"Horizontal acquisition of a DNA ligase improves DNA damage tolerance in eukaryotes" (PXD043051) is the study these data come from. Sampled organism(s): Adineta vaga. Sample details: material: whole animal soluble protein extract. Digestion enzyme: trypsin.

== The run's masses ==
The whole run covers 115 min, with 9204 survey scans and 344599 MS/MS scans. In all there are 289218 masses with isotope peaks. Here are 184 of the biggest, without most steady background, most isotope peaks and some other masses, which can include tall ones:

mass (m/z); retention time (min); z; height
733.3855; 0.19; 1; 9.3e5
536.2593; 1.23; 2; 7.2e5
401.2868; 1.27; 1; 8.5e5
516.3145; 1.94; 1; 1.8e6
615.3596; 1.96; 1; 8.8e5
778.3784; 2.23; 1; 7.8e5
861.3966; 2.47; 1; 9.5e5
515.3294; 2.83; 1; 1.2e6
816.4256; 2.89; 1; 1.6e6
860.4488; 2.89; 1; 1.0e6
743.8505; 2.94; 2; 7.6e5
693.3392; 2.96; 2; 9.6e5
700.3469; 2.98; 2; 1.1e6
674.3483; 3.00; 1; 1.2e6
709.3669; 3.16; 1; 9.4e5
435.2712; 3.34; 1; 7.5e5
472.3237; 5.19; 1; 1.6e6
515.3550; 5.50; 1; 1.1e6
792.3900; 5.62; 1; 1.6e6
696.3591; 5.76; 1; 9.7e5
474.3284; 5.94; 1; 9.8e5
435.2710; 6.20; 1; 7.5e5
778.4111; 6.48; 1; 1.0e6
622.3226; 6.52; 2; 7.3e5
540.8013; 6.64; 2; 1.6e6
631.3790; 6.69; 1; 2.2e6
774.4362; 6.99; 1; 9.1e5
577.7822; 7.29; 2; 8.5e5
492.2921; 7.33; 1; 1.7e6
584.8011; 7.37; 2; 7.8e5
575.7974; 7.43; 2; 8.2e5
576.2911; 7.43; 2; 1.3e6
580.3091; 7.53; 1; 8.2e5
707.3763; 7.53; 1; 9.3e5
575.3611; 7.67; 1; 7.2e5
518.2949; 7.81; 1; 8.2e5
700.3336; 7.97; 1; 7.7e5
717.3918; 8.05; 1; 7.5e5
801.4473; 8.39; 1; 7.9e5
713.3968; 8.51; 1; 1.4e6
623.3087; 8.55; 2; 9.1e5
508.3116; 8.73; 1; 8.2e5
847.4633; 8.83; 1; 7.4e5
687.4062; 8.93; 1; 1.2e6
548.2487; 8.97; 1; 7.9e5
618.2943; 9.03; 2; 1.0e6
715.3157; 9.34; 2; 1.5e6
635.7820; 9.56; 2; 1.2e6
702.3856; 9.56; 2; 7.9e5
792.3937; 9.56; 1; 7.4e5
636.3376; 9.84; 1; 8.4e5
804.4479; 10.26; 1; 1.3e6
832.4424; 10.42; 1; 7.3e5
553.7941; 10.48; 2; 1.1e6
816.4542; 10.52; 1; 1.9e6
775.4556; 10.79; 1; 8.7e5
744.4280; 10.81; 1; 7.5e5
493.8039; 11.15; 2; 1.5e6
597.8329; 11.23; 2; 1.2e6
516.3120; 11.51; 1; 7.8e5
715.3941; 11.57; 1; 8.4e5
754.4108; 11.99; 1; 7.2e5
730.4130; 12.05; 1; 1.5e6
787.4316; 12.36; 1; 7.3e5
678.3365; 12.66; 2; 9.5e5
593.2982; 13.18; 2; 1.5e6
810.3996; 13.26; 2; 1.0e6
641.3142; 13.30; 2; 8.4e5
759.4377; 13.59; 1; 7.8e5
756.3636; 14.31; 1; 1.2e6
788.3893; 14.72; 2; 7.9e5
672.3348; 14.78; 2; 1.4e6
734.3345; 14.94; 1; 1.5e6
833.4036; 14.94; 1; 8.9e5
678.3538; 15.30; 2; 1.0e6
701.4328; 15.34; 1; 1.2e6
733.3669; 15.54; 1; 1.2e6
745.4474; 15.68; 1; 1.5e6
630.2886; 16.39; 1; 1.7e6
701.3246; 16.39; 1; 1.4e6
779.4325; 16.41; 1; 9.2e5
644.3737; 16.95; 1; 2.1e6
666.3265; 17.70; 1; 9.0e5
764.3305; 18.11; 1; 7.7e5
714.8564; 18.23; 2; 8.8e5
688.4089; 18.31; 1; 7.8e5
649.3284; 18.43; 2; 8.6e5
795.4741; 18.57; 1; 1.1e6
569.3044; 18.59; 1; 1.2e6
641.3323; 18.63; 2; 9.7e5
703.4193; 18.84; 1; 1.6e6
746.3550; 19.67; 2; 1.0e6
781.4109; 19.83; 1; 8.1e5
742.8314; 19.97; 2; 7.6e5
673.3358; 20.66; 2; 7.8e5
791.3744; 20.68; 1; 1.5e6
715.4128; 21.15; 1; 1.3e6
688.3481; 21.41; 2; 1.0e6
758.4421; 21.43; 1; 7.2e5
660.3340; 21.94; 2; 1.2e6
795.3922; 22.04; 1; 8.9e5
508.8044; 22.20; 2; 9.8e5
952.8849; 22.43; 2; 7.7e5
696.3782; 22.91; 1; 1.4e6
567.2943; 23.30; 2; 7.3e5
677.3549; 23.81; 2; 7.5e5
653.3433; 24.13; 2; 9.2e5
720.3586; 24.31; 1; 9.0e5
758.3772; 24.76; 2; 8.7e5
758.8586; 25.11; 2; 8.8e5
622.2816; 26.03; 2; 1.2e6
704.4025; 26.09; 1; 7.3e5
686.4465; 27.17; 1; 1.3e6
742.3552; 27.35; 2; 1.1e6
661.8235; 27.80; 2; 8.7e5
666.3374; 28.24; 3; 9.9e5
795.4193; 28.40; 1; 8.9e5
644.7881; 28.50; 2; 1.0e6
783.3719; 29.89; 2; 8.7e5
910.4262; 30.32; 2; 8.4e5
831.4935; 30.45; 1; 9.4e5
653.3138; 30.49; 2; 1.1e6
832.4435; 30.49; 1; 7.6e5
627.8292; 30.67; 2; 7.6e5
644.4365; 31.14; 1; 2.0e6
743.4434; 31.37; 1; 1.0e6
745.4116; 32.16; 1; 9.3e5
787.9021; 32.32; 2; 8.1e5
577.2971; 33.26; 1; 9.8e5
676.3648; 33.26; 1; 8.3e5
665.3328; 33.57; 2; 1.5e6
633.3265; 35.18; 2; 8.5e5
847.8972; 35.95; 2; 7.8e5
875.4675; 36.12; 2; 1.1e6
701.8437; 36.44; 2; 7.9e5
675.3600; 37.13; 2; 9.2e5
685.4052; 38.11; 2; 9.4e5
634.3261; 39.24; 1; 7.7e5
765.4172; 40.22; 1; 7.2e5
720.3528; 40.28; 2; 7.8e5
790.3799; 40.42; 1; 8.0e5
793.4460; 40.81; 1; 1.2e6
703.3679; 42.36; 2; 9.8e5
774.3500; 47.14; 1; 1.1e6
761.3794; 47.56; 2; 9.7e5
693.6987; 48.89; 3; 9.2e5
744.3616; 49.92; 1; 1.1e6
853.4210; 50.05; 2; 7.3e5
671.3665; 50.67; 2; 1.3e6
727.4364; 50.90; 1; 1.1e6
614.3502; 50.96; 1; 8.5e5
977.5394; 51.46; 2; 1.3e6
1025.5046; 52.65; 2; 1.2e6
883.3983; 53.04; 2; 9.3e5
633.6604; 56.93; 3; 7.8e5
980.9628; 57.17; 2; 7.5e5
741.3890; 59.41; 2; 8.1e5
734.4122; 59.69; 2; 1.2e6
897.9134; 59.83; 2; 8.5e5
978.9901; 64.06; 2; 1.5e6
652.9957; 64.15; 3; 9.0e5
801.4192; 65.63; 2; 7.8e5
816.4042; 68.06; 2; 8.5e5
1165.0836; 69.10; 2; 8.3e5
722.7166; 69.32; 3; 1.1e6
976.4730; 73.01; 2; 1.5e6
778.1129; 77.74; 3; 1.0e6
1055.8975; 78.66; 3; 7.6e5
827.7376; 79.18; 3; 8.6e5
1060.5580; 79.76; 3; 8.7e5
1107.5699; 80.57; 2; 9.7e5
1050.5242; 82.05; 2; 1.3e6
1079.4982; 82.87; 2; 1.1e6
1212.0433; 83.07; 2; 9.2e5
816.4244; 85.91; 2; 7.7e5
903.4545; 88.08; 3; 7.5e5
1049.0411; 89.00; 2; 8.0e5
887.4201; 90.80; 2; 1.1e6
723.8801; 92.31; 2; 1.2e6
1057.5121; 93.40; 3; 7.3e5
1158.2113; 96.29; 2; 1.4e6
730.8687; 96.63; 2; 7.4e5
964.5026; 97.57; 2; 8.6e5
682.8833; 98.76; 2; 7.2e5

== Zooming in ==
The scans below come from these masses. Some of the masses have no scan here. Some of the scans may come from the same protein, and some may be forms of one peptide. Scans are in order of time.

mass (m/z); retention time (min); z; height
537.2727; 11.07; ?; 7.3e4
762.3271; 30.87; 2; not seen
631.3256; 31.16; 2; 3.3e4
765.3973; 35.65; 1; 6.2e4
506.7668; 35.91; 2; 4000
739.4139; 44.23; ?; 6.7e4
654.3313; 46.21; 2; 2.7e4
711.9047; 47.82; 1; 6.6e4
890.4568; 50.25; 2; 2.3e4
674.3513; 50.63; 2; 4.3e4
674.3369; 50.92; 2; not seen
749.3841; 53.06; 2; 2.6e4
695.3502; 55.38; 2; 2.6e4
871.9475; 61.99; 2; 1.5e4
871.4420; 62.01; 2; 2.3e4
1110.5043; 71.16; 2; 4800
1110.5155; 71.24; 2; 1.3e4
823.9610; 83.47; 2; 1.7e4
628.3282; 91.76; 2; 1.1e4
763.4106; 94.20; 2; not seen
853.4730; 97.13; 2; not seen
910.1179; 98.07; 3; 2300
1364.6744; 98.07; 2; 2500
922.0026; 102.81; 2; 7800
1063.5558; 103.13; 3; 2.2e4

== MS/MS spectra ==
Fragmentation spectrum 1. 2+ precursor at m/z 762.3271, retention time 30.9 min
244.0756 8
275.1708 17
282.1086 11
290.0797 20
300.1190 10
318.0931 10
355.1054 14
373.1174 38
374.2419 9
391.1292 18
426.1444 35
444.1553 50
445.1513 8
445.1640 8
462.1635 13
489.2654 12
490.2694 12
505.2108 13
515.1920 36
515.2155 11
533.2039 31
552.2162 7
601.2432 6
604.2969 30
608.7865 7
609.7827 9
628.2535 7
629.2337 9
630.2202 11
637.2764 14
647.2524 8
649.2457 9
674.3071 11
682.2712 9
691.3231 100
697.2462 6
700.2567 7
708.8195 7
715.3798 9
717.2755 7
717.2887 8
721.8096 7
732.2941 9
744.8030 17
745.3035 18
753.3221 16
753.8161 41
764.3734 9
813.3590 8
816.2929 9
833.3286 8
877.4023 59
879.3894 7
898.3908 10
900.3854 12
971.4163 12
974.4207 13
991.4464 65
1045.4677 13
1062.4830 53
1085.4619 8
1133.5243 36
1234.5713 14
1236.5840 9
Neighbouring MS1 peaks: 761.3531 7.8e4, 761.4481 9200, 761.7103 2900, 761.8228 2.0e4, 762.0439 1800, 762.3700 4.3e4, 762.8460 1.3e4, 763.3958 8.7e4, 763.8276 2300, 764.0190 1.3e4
Proposed sequence: EC(cam)TAANWSDDVQK
Certainty: confident, 99%
Next best: n/a
Source protein: Uncharacterized protein (XAT740_LOCUS13740, A0A814HKN4, Adineta ricciae)
Fragment ions:
y2	275.1708
b2	290.0797
internal-SDD	318.0931
b3-H2O	373.1174
y3	374.2419
b3	391.1292
b4-H2O	444.1553
b4	462.1635
y4	489.2654
a5	505.2108
b5-H2O	515.1920
b5	533.2039
y5	604.2969
y11-H2O++	608.7865
b6-H2O	629.2337
b6-NH3	630.2202
b6	647.2524
y6-NH3	674.3071
y6	691.3231
precursor-H2O++	753.3221
precursor-NH3++	753.8161
b7-NH3	816.2929
b7	833.3286
y7	877.4023
y8-NH3	974.4207
y8	991.4464
y9-NH3	1045.4677
y9	1062.4830
y10	1133.5243
y11	1234.5713

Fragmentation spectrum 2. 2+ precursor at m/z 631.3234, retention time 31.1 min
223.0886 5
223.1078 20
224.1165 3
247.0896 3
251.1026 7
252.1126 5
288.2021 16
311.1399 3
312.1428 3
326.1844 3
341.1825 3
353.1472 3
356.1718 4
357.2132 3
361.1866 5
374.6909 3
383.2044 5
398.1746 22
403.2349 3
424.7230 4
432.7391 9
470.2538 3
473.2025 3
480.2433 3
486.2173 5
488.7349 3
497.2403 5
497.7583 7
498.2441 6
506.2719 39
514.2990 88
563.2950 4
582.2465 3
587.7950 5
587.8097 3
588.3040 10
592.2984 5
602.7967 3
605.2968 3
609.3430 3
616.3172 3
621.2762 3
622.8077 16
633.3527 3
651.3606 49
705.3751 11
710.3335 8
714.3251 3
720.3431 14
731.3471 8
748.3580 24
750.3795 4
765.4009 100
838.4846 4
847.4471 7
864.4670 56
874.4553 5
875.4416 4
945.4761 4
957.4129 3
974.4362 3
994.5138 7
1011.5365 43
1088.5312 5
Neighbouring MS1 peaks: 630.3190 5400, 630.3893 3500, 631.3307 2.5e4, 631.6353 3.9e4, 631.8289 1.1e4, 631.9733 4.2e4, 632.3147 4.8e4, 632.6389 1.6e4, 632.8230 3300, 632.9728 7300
Proposed sequence: SYFVNHPELR
Certainty: confident, 99%
Next best: n/a
Source protein: Uncharacterized protein (XAT740_LOCUS13740, A0A814HKN4, Adineta ricciae)
Fragment ions:
a2	223.1078
b2	251.1026
y2	288.2021
internal-YF	311.1399
y5++	326.1844
internal-FVN	361.1866
y6-NH3++	374.6909
y6++	383.2044
b3	398.1746
y7++	432.7391
b4	497.2403
y8-NH3++	497.7583
internal-FVNH	498.2441
y8++	506.2719
y4	514.2990
y9++	587.8097
precursor-NH3++	622.8077
y5-H2O	633.3527
y5	651.3606
y6	765.4009
y7-NH3	847.4471
y7	864.4670
b8-NH3	957.4129
b8	974.4362
y8-NH3	994.5138
y8	1011.5365

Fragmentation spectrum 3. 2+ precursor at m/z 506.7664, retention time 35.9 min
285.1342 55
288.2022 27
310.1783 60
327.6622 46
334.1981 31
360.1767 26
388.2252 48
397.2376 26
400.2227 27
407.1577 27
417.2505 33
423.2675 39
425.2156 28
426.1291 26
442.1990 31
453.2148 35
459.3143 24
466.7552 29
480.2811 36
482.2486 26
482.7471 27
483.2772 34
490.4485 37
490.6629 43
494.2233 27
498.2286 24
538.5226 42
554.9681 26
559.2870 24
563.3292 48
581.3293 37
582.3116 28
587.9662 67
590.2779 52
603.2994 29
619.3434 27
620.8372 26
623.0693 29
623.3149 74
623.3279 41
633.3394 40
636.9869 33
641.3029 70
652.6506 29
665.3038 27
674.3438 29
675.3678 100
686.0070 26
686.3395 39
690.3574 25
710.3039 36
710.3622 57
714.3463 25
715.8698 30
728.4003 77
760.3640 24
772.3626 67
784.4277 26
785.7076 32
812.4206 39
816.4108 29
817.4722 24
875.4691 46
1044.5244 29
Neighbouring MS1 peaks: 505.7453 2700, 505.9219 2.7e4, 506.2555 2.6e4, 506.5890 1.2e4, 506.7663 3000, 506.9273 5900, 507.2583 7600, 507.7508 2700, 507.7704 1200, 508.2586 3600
Proposed sequence: HFFTGLYK
Certainty: confident, 99%
Next best: n/a
Source protein: Uncharacterized protein (XAT740_LOCUS13740, A0A814HKN4, Adineta ricciae)
Fragment ions:
b2	285.1342
y2	310.1783
y3	423.2675
y4	480.2811
y5-H2O	563.3292
y5	581.3293
b5	590.2779
y6	728.4003
y7	875.4691

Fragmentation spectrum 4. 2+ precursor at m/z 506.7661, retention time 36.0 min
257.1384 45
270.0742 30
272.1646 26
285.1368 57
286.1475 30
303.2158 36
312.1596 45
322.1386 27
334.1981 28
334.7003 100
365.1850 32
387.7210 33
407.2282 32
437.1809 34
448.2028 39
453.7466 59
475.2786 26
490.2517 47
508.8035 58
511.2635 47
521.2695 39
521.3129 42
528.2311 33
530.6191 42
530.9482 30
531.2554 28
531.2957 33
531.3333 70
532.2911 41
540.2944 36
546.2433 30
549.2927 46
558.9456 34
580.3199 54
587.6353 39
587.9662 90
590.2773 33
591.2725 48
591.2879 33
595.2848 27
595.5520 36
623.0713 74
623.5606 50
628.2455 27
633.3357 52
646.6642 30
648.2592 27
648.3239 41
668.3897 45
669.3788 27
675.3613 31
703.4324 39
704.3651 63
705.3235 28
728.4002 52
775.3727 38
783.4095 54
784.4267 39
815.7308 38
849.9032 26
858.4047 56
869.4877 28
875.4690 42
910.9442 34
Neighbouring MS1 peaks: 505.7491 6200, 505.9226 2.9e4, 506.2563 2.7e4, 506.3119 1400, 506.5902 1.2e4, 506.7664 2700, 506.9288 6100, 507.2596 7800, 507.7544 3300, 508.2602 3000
Same precursor as scan 3 and at about the same time. Recurring here: scan 3's b2, b5, y6 and y7.
Proposed sequence: HFFTGLYK
Certainty: probable, 90%
Next best: n/a
Source protein: Uncharacterized protein (XAT740_LOCUS13740, A0A814HKN4, Adineta ricciae)
Fragment ions:
a2	257.1384
b2	285.1368
b5	590.2773
y6	728.4002
y7	875.4690

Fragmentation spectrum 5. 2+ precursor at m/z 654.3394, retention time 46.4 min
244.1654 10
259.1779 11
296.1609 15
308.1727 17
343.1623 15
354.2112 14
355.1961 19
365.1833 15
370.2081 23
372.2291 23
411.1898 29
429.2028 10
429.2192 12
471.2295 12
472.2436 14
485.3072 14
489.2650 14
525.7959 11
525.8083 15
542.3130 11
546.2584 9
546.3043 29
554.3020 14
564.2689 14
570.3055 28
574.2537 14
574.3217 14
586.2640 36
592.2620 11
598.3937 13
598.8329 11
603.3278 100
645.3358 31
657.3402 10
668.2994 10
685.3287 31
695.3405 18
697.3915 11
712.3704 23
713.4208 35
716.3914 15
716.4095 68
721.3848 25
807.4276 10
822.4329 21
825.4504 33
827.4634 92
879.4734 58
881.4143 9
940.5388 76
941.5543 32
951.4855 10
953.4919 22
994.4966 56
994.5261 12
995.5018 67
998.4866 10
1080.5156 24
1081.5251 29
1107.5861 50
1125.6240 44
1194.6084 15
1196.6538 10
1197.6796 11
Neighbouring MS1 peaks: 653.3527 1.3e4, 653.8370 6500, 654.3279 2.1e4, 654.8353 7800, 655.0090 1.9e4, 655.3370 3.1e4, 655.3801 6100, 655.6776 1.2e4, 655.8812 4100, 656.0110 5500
Proposed sequence: EALDYLGHVYK
Certainty: confident, 99%
Next best: n/a
Source protein: a variant or close relative of Uncharacterized protein (XAT740_LOCUS13740, A0A814HKN4, Adineta ricciae)
Fragment ions:
b3-H2O	296.1609
internal-LGH	308.1727
b4-H2O	411.1898
b4	429.2028
y4	546.3043
y9++	554.3020
a5	564.2689
b5-H2O	574.2537
b5	592.2620
y5	603.3278
precursor-H2O++	645.3358
y6	716.4095
y7	879.4734
b8-H2O	881.4143
y8	994.4966
y8 isotope	995.5018
b9	998.4866
y9	1107.5861

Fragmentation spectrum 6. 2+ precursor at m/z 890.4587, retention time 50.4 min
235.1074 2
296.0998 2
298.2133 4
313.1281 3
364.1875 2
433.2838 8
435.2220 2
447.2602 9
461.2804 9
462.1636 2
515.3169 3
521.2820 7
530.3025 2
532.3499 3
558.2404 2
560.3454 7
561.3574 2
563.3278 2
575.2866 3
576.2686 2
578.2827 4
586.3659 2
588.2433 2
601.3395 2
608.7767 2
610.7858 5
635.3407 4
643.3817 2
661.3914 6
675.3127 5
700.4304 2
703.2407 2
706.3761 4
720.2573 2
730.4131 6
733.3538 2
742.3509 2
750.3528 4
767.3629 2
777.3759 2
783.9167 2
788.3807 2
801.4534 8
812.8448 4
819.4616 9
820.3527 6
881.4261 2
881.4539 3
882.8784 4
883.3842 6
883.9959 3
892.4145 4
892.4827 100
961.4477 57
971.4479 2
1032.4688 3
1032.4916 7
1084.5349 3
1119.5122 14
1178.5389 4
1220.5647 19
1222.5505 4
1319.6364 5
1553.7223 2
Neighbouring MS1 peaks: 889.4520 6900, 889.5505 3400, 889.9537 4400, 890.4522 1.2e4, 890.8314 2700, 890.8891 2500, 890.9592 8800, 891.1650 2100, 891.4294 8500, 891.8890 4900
Proposed sequence: IIAYVTSAPNNDFAQR
Certainty: confident, 99%
Next best: n/a
Source protein: Uncharacterized protein (XAT740_LOCUS13740, A0A814HKN4, Adineta ricciae)
Fragment ions:
internal-AY	235.1074
b3	298.2133
internal-YVT	364.1875
a4	433.2838
internal-AYVT	435.2220
internal-IAYV	447.2602
b4	461.2804
y4	521.2820
a5	532.3499
b5	560.3454
internal-PNNDF	588.2433
y11++	610.7858
b6-H2O	643.3817
b6	661.3914
b7-H2O	730.4131
y6	750.3528
y14++	777.3759
b8-H2O	801.4534
b8	819.4616
precursor-H2O++	881.4539
y8	961.4477
y9	1032.4916
y10	1119.5122
y11	1220.5647
y12	1319.6364
y14	1553.7223

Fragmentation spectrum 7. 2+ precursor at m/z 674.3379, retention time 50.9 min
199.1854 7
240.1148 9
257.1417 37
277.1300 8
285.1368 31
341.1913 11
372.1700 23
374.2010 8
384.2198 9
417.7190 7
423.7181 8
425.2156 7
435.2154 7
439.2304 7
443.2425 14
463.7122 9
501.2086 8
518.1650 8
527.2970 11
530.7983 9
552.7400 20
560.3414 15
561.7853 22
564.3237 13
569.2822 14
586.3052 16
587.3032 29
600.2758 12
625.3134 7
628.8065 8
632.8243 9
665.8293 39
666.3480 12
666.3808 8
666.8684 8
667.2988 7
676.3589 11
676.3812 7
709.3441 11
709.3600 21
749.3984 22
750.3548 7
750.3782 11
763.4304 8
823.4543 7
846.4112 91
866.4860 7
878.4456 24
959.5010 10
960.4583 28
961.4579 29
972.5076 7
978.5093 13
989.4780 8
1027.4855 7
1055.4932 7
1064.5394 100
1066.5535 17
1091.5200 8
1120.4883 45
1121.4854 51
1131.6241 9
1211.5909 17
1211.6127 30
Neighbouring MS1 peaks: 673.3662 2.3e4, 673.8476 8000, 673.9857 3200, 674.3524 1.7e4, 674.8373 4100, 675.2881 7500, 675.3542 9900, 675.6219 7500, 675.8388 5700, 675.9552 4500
Proposed sequence: LIC(cam)NPYFYTR at M+1
Certainty: confident, 99%
Next best: n/a
Source protein: Uncharacterized protein (XAT740_LOCUS13740, A0A814HKN4, Adineta ricciae)
Fragment ions:
y6++	423.7181
y3	439.2304
y4-NH3	569.2822
y4	586.3052
y4 isotope	587.3032
y6	846.4112
y7	960.4583
y7 isotope	961.4579
y8	1120.4883
y8 isotope	1121.4854

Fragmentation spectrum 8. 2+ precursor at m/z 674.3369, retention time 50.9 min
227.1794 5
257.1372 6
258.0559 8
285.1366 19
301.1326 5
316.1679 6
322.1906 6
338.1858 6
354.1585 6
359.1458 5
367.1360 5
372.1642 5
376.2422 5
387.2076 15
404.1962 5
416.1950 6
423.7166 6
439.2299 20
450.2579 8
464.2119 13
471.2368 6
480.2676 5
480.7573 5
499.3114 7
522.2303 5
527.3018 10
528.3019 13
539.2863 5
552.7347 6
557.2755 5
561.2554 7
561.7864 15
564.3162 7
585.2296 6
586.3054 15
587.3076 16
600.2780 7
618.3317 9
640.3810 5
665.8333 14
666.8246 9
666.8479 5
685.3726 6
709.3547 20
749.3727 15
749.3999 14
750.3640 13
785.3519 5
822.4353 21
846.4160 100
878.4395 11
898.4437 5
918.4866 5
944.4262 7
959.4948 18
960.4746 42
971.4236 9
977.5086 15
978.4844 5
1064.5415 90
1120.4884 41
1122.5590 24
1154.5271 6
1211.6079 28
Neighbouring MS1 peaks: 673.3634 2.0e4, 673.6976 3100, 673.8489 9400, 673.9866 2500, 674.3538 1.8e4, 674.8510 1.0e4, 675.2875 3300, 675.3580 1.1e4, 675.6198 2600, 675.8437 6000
Proposed sequence: LIC(cam)NPYFYTR at M+1
Certainty: confident, 99%
Next best: n/a
Source protein: Uncharacterized protein (XAT740_LOCUS13740, A0A814HKN4, Adineta ricciae)
Fragment ions:
b2	227.1794
b3	387.2076
y6++	423.7166
y3	439.2299
y4	586.3054
y4 isotope	587.3076
y5	749.3727
y6	846.4160
y7	960.4746
y8	1120.4884
b9-H2O	1154.5271

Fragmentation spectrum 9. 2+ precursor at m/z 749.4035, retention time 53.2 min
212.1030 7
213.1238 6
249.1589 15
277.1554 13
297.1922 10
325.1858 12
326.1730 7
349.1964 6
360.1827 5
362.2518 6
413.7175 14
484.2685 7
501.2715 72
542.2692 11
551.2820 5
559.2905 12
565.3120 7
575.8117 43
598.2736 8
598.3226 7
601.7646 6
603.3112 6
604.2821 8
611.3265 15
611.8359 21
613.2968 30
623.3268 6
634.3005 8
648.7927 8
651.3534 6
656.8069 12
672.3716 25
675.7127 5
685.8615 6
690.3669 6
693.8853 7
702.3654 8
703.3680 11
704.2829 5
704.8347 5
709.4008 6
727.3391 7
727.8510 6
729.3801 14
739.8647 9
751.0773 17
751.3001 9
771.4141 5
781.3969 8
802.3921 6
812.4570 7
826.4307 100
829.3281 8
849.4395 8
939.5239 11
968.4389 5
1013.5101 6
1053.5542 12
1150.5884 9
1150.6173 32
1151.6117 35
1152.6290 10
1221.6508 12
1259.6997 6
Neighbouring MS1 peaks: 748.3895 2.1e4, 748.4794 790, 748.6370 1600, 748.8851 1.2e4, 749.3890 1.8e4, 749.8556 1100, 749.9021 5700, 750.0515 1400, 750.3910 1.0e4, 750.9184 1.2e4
Proposed sequence: IYAPNLPEVPQEK
Certainty: confident, 99%
Next best: n/a
Source protein: Uncharacterized protein (XAT740_LOCUS13740, A0A814HKN4, Adineta ricciae)
Fragment ions:
internal-PN	212.1030
a2	249.1589
b2	277.1554
internal-PNL	325.1858
internal-PEV	326.1730
y7++	413.7175
y4	501.2715
b5-NH3	542.2692
internal-PNLPE	551.2820
b5	559.2905
y10++	575.8117
y11++	611.3265
b6	672.3716
y6	729.3801
y7	826.4307
y8	939.5239
y9	1053.5542
y10	1150.6173
y10 isotope	1151.6117
y11	1221.6508

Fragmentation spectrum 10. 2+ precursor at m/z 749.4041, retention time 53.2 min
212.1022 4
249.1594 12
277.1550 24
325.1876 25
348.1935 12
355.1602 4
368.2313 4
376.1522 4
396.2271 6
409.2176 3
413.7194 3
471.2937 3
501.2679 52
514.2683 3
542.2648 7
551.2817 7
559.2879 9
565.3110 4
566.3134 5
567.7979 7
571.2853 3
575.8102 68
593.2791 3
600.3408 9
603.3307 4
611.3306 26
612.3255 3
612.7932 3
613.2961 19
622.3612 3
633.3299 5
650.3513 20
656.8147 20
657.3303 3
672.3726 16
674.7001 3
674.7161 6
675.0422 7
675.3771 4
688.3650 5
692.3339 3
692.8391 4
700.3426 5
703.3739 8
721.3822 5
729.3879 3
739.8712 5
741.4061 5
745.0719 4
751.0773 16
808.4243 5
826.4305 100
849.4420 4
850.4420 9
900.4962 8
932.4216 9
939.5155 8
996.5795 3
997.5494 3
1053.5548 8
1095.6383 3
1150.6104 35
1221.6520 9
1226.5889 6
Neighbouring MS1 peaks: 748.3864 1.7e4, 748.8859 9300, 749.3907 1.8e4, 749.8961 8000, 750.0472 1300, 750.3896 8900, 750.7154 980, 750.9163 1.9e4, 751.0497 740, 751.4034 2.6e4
The same precursor as scan 9 and at about the same time. Shared peaks include scan 9's y7, y7++, y8, y9, y10, y10++, y11 and y11++.
Proposed sequence: IYAPNLPEVPQEK
Certainty: confident, 99%
Next best: n/a
Source protein: Uncharacterized protein (XAT740_LOCUS13740, A0A814HKN4, Adineta ricciae)
Fragment ions:
internal-PN	212.1022
a2	249.1594
b2	277.1550
internal-PNL	325.1876
b3	348.1935
internal-PQE	355.1602
internal-APNL	396.2271
y7++	413.7194
y4	501.2679
b5-NH3	542.2648
internal-PNLPE	551.2817
b5	559.2879
y10++	575.8102
y5	600.3408
y11++	611.3306
internal-PNLPEV	650.3513
b6	672.3726
y6	729.3879
y7-H2O	808.4243
y7	826.4305
y8	939.5155
b9	997.5494
y9	1053.5548
y10	1150.6104
y11	1221.6520

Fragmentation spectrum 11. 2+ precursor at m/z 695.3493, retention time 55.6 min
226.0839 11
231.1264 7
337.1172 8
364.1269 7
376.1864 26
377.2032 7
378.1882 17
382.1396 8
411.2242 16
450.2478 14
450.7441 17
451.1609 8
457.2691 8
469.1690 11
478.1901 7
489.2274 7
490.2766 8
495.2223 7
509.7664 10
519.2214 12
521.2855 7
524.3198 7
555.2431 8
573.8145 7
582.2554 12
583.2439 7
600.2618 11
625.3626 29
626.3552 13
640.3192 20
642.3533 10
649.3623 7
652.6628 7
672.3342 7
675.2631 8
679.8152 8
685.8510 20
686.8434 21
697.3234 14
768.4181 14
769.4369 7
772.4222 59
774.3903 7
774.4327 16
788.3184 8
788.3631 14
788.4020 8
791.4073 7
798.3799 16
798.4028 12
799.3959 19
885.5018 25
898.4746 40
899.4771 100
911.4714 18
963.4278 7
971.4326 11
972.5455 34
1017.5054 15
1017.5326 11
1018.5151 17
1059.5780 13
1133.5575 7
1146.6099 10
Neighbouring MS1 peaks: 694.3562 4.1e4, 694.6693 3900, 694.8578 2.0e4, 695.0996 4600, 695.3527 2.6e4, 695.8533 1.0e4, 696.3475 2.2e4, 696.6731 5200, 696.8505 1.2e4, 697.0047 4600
Proposed sequence: ENSSSLFTITYK
Certainty: confident, 99%
Next best: n/a
Source protein: Uncharacterized protein (XAT740_LOCUS13740, A0A814HKN4, Adineta ricciae)
Fragment ions:
b2-H2O	226.0839
y3	411.2242
y9-H2O++	521.2855
y4	524.3198
y10++	573.8145
b6-H2O	600.2618
y5	625.3626
precursor-NH3++	686.8434
y6	772.4222
y7	885.5018
y8	972.5455
y9	1059.5780
y10	1146.6099

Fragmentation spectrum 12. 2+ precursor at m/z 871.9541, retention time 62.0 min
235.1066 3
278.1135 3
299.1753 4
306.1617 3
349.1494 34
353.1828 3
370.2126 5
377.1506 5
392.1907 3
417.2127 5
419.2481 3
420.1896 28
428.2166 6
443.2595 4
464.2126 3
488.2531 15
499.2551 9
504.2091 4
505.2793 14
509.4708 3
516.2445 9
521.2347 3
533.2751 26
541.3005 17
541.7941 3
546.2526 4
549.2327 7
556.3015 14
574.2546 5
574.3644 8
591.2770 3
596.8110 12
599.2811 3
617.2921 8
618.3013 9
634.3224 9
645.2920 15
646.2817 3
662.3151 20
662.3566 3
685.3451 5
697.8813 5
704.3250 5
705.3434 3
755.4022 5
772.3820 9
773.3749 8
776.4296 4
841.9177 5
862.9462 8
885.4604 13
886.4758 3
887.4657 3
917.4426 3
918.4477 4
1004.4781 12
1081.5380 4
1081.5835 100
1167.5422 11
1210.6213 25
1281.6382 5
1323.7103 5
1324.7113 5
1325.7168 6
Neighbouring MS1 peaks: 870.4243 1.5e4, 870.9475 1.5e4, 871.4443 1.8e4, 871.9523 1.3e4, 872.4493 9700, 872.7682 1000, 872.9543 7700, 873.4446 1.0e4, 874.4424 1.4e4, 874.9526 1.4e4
Proposed sequence: VLFTLYSNVSENAQR at M+2
Certainty: probable, 85%
Next best: n/a
Source protein: Uncharacterized protein (XAT740_LOCUS13740, A0A814HKN4, Adineta ricciae)
Fragment ions:
b4-H2O	443.2595
y4	488.2531
b5	574.3644
y5-H2O	599.2811
y5	617.2921
y5 isotope	618.3013
y6	704.3250
y8	917.4426
y8 isotope	918.4477
y9	1004.4781
y10	1167.5422

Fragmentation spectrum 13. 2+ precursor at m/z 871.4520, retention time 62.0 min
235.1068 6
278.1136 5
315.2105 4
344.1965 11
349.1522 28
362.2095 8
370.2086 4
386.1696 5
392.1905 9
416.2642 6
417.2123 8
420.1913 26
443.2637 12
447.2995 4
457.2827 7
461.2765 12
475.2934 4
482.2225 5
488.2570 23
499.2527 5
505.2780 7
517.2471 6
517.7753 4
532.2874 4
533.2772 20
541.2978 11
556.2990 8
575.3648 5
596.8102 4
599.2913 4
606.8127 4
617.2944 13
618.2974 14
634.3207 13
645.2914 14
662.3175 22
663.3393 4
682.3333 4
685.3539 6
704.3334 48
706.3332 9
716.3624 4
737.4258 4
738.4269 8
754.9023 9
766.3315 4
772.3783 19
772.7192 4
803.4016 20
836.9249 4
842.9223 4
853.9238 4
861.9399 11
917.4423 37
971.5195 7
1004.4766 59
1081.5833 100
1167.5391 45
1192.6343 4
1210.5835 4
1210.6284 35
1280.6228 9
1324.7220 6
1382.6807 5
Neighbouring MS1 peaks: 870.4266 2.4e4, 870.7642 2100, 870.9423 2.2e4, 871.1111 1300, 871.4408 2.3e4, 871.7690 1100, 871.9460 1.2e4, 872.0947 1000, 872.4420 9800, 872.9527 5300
Proposed sequence: VLFTLYSNVSENAQR at M+1
Certainty: confident, 99%
Next best: n/a
Source protein: Uncharacterized protein (XAT740_LOCUS13740, A0A814HKN4, Adineta ricciae)
Fragment ions:
internal-LFT-H2O	344.1965
internal-LFT	362.2095
b4-H2O	443.2637
b4	461.2765
internal-LFTL	475.2934
y4	488.2570
y5-H2O	599.2913
y5	617.2944
y5 isotope	618.2974
y12-H2O++	682.3333
y6	704.3334
b6	737.4258
b6 isotope	738.4269
y7	803.4016
precursor-H2O++	861.9399
y8	917.4423
y9	1004.4766
y10	1167.5391
y11	1280.6228

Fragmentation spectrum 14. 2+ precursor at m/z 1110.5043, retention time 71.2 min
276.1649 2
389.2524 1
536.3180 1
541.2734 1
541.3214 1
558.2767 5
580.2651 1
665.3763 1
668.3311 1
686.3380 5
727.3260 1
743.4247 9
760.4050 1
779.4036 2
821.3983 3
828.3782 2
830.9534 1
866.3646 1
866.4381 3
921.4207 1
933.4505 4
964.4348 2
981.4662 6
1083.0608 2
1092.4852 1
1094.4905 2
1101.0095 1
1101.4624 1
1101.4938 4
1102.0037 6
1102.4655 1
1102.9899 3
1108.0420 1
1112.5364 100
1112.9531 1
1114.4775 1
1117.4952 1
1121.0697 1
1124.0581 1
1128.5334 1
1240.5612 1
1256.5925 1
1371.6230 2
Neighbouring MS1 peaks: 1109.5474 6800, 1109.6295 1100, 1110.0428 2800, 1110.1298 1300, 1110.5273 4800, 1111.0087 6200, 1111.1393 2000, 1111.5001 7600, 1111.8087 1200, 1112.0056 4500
Proposed sequence: none found

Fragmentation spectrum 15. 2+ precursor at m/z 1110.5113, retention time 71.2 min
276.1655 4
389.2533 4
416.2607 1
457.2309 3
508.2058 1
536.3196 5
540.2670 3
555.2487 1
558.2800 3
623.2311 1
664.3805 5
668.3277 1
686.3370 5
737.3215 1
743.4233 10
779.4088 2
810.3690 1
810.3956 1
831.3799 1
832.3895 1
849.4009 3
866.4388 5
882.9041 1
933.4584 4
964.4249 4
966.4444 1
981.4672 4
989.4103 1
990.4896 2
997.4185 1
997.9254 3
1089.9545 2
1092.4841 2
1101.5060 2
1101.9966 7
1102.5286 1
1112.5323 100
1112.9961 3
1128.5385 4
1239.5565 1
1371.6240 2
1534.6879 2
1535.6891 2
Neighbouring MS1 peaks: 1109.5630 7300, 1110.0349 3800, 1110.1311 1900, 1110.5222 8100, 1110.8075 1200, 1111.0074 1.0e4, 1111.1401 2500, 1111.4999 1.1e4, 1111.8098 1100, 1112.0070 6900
Proposed sequence: unidentified

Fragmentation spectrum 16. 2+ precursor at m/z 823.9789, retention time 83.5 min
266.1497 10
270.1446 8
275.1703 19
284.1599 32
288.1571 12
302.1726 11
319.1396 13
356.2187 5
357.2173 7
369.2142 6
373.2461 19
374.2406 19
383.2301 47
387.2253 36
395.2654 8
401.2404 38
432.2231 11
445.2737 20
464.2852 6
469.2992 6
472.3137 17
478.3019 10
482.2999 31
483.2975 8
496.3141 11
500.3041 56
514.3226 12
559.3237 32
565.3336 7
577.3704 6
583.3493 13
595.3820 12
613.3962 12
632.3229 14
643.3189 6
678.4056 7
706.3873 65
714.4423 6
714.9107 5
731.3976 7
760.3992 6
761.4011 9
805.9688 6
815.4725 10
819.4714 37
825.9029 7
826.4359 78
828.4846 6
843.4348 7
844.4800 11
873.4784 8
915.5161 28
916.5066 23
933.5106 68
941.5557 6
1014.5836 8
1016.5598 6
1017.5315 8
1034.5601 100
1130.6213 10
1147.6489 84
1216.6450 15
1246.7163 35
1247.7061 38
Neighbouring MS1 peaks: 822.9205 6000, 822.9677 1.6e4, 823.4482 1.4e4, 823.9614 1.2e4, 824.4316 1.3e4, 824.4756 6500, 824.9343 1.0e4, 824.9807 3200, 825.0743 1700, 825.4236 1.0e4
Proposed sequence: ISTVVLTNLFNAVQK
Certainty: confident, 99%
Next best: n/a
Source protein: Uncharacterized protein (XAT740_LOCUS13740, A0A814HKN4, Adineta ricciae)
Fragment ions:
internal-STV-H2O	270.1446
y2	275.1703
b3-H2O	284.1599
internal-STV	288.1571
b3	302.1726
y3-NH3	357.2173
a4	373.2461
y3	374.2406
b4-H2O	383.2301
internal-STVV	387.2253
b4	401.2404
internal-FNAV	432.2231
y4	445.2737
a5	472.3137
b5-H2O	482.2999
b5	500.3041
y5	559.3237
b6-H2O	595.3820
b6	613.3962
y6	706.3873
b7	714.4423
y13-H2O++	714.9107
precursor-NH3++	815.4725
y7	819.4714
b8	828.4846
y8-NH3	916.5066
y8	933.5106
b9	941.5557
y9-H2O	1016.5598
y9-NH3	1017.5315
y9	1034.5601
y10-NH3	1130.6213
y10	1147.6489
y11	1246.7163

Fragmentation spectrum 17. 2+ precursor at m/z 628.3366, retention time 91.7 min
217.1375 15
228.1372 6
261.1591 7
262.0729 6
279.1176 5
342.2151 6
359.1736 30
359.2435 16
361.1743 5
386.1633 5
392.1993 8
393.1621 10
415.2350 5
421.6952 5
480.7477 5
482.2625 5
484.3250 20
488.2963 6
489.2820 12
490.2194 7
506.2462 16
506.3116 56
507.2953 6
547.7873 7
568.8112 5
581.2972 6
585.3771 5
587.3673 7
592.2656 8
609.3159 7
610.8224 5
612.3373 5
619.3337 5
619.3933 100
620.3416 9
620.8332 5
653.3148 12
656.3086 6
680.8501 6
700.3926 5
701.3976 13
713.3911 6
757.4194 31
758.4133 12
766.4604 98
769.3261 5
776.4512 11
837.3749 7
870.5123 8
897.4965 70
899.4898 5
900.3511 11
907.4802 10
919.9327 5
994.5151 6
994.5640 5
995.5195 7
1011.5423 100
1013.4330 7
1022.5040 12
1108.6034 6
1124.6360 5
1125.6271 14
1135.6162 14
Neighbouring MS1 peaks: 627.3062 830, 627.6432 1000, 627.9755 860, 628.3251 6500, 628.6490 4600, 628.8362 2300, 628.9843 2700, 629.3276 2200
Proposed sequence: MLNMFLFLAR
Certainty: confident, 99%
Next best: n/a
Source protein: Uncharacterized protein (XAT740_LOCUS13740, A0A814HKN4, Adineta ricciae)
Fragment ions:
a2	217.1375
internal-FL	261.1591
internal-MF	279.1176
y3-NH3	342.2151
b3	359.1736
y3	359.2435
internal-MFL	392.1993
internal-NMF	393.1621
y4-H2O	488.2963
y4-NH3	489.2820
b4	490.2194
internal-LNMF	506.2462
y4	506.3116
precursor-H2O++	619.3337
y5	619.3933
y6	766.4604
y7	897.4965
y8-NH3	994.5151
y8-NH3 isotope	995.5195
y8	1011.5423
y9	1124.6360

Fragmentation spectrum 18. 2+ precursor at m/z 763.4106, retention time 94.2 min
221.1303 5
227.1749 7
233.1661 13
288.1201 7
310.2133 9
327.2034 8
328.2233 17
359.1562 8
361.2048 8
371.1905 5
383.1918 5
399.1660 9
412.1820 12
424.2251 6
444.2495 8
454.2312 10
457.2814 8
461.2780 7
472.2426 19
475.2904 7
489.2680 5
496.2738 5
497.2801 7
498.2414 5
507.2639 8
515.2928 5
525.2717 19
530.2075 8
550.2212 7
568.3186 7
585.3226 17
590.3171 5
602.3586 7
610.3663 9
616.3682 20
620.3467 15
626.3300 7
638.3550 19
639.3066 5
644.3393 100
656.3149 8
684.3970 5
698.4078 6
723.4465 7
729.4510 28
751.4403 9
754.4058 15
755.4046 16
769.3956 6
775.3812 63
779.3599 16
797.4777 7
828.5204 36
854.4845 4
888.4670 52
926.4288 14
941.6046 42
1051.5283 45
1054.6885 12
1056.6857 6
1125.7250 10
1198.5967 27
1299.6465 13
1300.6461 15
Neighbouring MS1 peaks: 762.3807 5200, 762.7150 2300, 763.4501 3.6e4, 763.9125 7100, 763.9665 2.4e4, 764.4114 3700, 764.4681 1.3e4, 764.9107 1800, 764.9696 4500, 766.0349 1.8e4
Proposed sequence: LLTFYLMPWDVK
Certainty: confident, 99%
Next best: n/a
Source protein: Uncharacterized protein (XAT740_LOCUS13740, A0A814HKN4, Adineta ricciae)
Fragment ions:
b2	227.1749
b3-H2O	310.2133
b3	328.2233
y3	361.2048
internal-PWD	399.1660
internal-FYL	424.2251
b4-H2O	457.2814
b4	475.2904
internal-LTFY	525.2717
internal-MPWD	530.2075
b5-H2O	620.3467
y5-H2O	626.3300
b5	638.3550
y5	644.3393
a6	723.4465
b6	751.4403
precursor-H2O++	754.4058
y6	775.3812
y7	888.4670
y8	1051.5283
y9	1198.5967
y10	1299.6465
y10 isotope	1300.6461
Probably co-isolated: IASEALLVLQELVK (2+), giving b5 472.2426, b6 585.3226, y5 616.3682, b7 698.4078, y6 729.4510, b8 797.4777, y7 828.5204, y8 941.6046, y9 1054.6885, y10 1125.7250

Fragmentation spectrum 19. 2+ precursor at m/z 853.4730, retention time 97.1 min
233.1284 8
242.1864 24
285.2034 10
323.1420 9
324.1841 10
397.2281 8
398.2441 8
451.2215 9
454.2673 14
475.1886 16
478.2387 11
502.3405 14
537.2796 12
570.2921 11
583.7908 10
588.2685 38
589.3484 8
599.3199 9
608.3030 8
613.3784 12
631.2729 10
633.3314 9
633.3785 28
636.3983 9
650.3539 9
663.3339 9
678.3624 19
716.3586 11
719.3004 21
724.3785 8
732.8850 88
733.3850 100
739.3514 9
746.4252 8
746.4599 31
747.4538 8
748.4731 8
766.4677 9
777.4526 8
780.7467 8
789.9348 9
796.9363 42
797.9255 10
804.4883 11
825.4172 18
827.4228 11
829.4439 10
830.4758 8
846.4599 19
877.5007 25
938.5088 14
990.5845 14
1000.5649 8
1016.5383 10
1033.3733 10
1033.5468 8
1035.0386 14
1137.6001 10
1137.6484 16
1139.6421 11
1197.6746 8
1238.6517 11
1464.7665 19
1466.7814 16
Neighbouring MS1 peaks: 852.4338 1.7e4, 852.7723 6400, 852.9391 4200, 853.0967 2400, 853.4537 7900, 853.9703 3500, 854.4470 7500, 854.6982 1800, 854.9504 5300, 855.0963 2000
Proposed sequence: IKPDDFLMIMTLLR
Certainty: confident, 99%
Next best: n/a
Source protein: Uncharacterized protein (XAT740_LOCUS13740, A0A814HKN4, Adineta ricciae)
Fragment ions:
b2	242.1864
b4	454.2673
y4	502.3405
b9++	537.2796
internal-PDDFL	588.2685
y5	633.3785
b6	716.3586
y12-NH3++	724.3785
y12++	732.8850
y12++ isotope	733.3850
y6	746.4599
y13++	796.9363
b7	829.4439
y7	877.5007
y8	990.5845
y9	1137.6484
y12	1464.7665

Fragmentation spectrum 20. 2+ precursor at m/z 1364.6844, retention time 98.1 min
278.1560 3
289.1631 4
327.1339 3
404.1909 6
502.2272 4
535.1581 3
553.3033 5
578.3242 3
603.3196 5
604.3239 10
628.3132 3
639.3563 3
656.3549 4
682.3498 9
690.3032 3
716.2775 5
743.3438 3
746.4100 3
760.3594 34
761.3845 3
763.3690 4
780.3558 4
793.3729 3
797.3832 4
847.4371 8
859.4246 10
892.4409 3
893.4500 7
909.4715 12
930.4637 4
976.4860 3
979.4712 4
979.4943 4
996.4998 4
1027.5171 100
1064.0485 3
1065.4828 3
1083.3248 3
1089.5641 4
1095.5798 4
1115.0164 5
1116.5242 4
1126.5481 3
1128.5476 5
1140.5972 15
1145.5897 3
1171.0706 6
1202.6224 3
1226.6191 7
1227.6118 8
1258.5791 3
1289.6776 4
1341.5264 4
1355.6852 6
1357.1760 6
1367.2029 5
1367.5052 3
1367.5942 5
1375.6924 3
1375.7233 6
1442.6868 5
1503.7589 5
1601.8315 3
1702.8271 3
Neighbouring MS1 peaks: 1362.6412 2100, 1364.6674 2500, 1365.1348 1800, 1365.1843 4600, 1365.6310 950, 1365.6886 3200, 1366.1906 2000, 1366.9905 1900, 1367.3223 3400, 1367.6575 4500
Proposed sequence: YYLLENLSMVQSFIPAVNLEDNR
Certainty: confident, 99%
Next best: n/a
Source protein: Uncharacterized protein (XAT740_LOCUS13740, A0A814HKN4, Adineta ricciae)
Fragment ions:
y2	289.1631
b2	327.1339
y3	404.1909
b4	553.3033
y5-H2O	628.3132
b5	682.3498
y6-NH3	743.3438
y6	760.3594
y7	859.4246
b7-NH3	892.4409
b7	909.4715
y8	930.4637
b8-NH3	979.4712
b8	996.4998
y9	1027.5171
y10	1140.5972
b10	1226.6191
b10 isotope	1227.6118
precursor-H2O++	1355.6852
y14	1601.8315

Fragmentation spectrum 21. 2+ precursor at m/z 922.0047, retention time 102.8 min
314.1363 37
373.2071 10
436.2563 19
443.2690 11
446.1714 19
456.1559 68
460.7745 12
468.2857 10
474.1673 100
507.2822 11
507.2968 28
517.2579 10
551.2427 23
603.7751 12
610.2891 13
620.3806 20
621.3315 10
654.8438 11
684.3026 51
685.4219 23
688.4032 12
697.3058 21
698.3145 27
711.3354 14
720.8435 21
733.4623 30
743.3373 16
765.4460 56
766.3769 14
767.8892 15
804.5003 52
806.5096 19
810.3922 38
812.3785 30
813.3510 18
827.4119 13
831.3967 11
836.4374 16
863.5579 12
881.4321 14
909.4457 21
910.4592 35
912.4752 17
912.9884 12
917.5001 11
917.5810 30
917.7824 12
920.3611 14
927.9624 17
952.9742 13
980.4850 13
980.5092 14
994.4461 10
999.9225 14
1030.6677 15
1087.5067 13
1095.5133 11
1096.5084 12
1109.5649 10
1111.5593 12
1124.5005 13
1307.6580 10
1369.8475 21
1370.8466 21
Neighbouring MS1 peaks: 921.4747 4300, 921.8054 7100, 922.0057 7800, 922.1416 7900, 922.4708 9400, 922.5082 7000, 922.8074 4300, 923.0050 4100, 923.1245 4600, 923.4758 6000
Proposed sequence: DPLC(cam)PTELLALLAFAAK
Certainty: confident, 99%
Next best: n/a
Source protein: a variant or close relative of Uncharacterized protein (XAT740_LOCUS13740, A0A814HKN4, Adineta ricciae)
Fragment ions:
y4	436.2563
y5	507.2968
y6	620.3806
b6	684.3026
internal-PLC(cam)PTE	698.3145
y7	733.4623
y8	804.5003
b7	813.3510
y9	917.5810
y10	1030.6677

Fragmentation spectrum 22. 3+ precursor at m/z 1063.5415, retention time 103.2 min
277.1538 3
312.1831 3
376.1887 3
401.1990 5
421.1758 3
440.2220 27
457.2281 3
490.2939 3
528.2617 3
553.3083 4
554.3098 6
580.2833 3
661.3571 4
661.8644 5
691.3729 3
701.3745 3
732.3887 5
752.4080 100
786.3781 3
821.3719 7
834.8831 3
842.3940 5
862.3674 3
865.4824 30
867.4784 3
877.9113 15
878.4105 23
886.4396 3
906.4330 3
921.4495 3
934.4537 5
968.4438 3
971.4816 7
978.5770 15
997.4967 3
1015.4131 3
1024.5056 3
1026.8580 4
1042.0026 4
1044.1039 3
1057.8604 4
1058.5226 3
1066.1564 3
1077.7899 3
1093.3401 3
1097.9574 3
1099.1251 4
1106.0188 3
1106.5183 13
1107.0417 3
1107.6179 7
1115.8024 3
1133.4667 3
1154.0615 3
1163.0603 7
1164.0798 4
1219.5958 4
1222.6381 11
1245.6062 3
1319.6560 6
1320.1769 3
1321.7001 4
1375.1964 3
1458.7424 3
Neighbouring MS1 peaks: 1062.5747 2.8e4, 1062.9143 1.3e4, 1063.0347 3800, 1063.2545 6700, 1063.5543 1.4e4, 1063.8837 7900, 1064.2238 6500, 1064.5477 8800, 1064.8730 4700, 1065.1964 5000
Proposed sequence: IYYVFDELC(pam)HISEAIVDELIPTIEHR
Certainty: unlikely, 35%
Next best: n/a
Source protein: a variant or close relative of Uncharacterized protein (XAT740_LOCUS13740, A0A814HKN4, Adineta ricciae), if the peptide is right
Fragment ions:
b2	277.1538
y2	312.1831
b3	440.2220
internal-IVDE	457.2281
y4	554.3098
y11++	661.3571
y11++ isotope	661.8644
y6	752.4080
b13++	842.3940
y7	865.4824
b14++	877.9113
b14++ isotope	878.4105
b15++	934.4537
y8	978.5770
precursor-NH3+++	1057.8604
b18++	1106.0188
y9	1107.6179
y10	1222.6381
y11	1321.7001
y23++	1375.1964

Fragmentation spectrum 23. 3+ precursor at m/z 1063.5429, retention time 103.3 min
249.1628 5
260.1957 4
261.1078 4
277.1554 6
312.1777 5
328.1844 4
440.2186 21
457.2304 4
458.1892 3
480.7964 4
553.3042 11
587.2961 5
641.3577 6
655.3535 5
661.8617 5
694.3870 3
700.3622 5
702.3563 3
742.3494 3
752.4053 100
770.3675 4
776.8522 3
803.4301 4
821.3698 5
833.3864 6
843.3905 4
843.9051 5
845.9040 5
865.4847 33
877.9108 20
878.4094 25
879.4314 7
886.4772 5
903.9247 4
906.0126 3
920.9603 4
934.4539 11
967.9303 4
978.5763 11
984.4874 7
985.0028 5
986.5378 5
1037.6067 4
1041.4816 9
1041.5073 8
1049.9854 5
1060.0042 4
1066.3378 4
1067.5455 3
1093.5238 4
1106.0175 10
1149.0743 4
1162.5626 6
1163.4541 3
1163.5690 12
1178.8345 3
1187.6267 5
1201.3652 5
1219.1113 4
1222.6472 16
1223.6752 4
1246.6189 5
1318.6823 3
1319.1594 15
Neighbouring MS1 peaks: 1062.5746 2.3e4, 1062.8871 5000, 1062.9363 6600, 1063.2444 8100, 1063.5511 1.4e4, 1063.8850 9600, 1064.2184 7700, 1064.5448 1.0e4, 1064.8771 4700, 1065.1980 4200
Proposed sequence: IYYIFDELC(cam)HISEAIVDEIIPSIE(me)HR
Certainty: probable, 85%
Next best: n/a
Source protein: Uncharacterized protein (XAT740_LOCUS13740, A0A814HKN4, Adineta ricciae)
Fragment ions:
a2	249.1628
b2	277.1554
y2	312.1777
y5++	328.1844
b3	440.2186
internal-IVDE	457.2304
b4	553.3042
y5	655.3535
b5	700.3622
y6	752.4053
b13-H2O++	833.3864
y7	865.4847
b14++	877.9108
b14++ isotope	878.4094
b15++	934.4539
y8	978.5763
y17++	986.5378
b17++	1041.5073
b18++	1106.0175
b19++	1162.5626
y20++	1187.6267
b20++	1219.1113
y10	1222.6472

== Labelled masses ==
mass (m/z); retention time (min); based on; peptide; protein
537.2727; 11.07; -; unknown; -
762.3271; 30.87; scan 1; EC(cam)TAANWSDDVQK; Uncharacterized protein (A0A814HKN4)
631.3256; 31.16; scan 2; SYFVNHPELR; Uncharacterized protein (A0A814HKN4)
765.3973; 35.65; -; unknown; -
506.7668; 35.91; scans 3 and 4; HFFTGLYK; Uncharacterized protein (A0A814HKN4)
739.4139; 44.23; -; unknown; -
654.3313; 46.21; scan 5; EALDYLGHVYK; a variant or close relative of Uncharacterized protein (A0A814HKN4)
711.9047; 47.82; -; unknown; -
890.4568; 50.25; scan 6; IIAYVTSAPNNDFAQR; Uncharacterized protein (A0A814HKN4)
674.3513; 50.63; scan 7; LIC(cam)NPYFYTR at M+1; Uncharacterized protein (A0A814HKN4)
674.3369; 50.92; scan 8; LIC(cam)NPYFYTR at M+1; Uncharacterized protein (A0A814HKN4)
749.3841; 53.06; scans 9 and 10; IYAPNLPEVPQEK; Uncharacterized protein (A0A814HKN4)
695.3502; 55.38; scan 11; ENSSSLFTITYK; Uncharacterized protein (A0A814HKN4)
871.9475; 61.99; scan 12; VLFTLYSNVSENAQR at M+2; Uncharacterized protein (A0A814HKN4)
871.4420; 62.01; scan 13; VLFTLYSNVSENAQR at M+1; Uncharacterized protein (A0A814HKN4)
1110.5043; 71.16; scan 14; unknown; -
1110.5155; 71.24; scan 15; unknown; -
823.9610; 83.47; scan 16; ISTVVLTNLFNAVQK; Uncharacterized protein (A0A814HKN4)
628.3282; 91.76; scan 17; MLNMFLFLAR; Uncharacterized protein (A0A814HKN4)
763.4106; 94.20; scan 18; LLTFYLMPWDVK; Uncharacterized protein (A0A814HKN4)
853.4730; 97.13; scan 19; IKPDDFLMIMTLLR; Uncharacterized protein (A0A814HKN4)
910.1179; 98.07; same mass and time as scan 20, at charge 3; YYLLENLSMVQSFIPAVNLEDNR; Uncharacterized protein (A0A814HKN4)
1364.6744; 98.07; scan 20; YYLLENLSMVQSFIPAVNLEDNR; Uncharacterized protein (A0A814HKN4)
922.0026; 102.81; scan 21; DPLC(cam)PTELLALLAFAAK; a variant or close relative of Uncharacterized protein (A0A814HKN4)
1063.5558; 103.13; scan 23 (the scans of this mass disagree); IYYIFDELC(cam)HISEAIVDEIIPSIE(me)HR; Uncharacterized protein (A0A814HKN4)

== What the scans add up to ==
- Scans 1, 2, 3, 4, 5, 6, 7, 8, 9, 10, 11, 12, 13, 16, 17, 18, 19, 20, 21 and 23: 16 peptides of Uncharacterized protein (XAT740_LOCUS13740, A0A814HKN4, Adineta ricciae) or of its close relatives. Scan 22 may belong here too.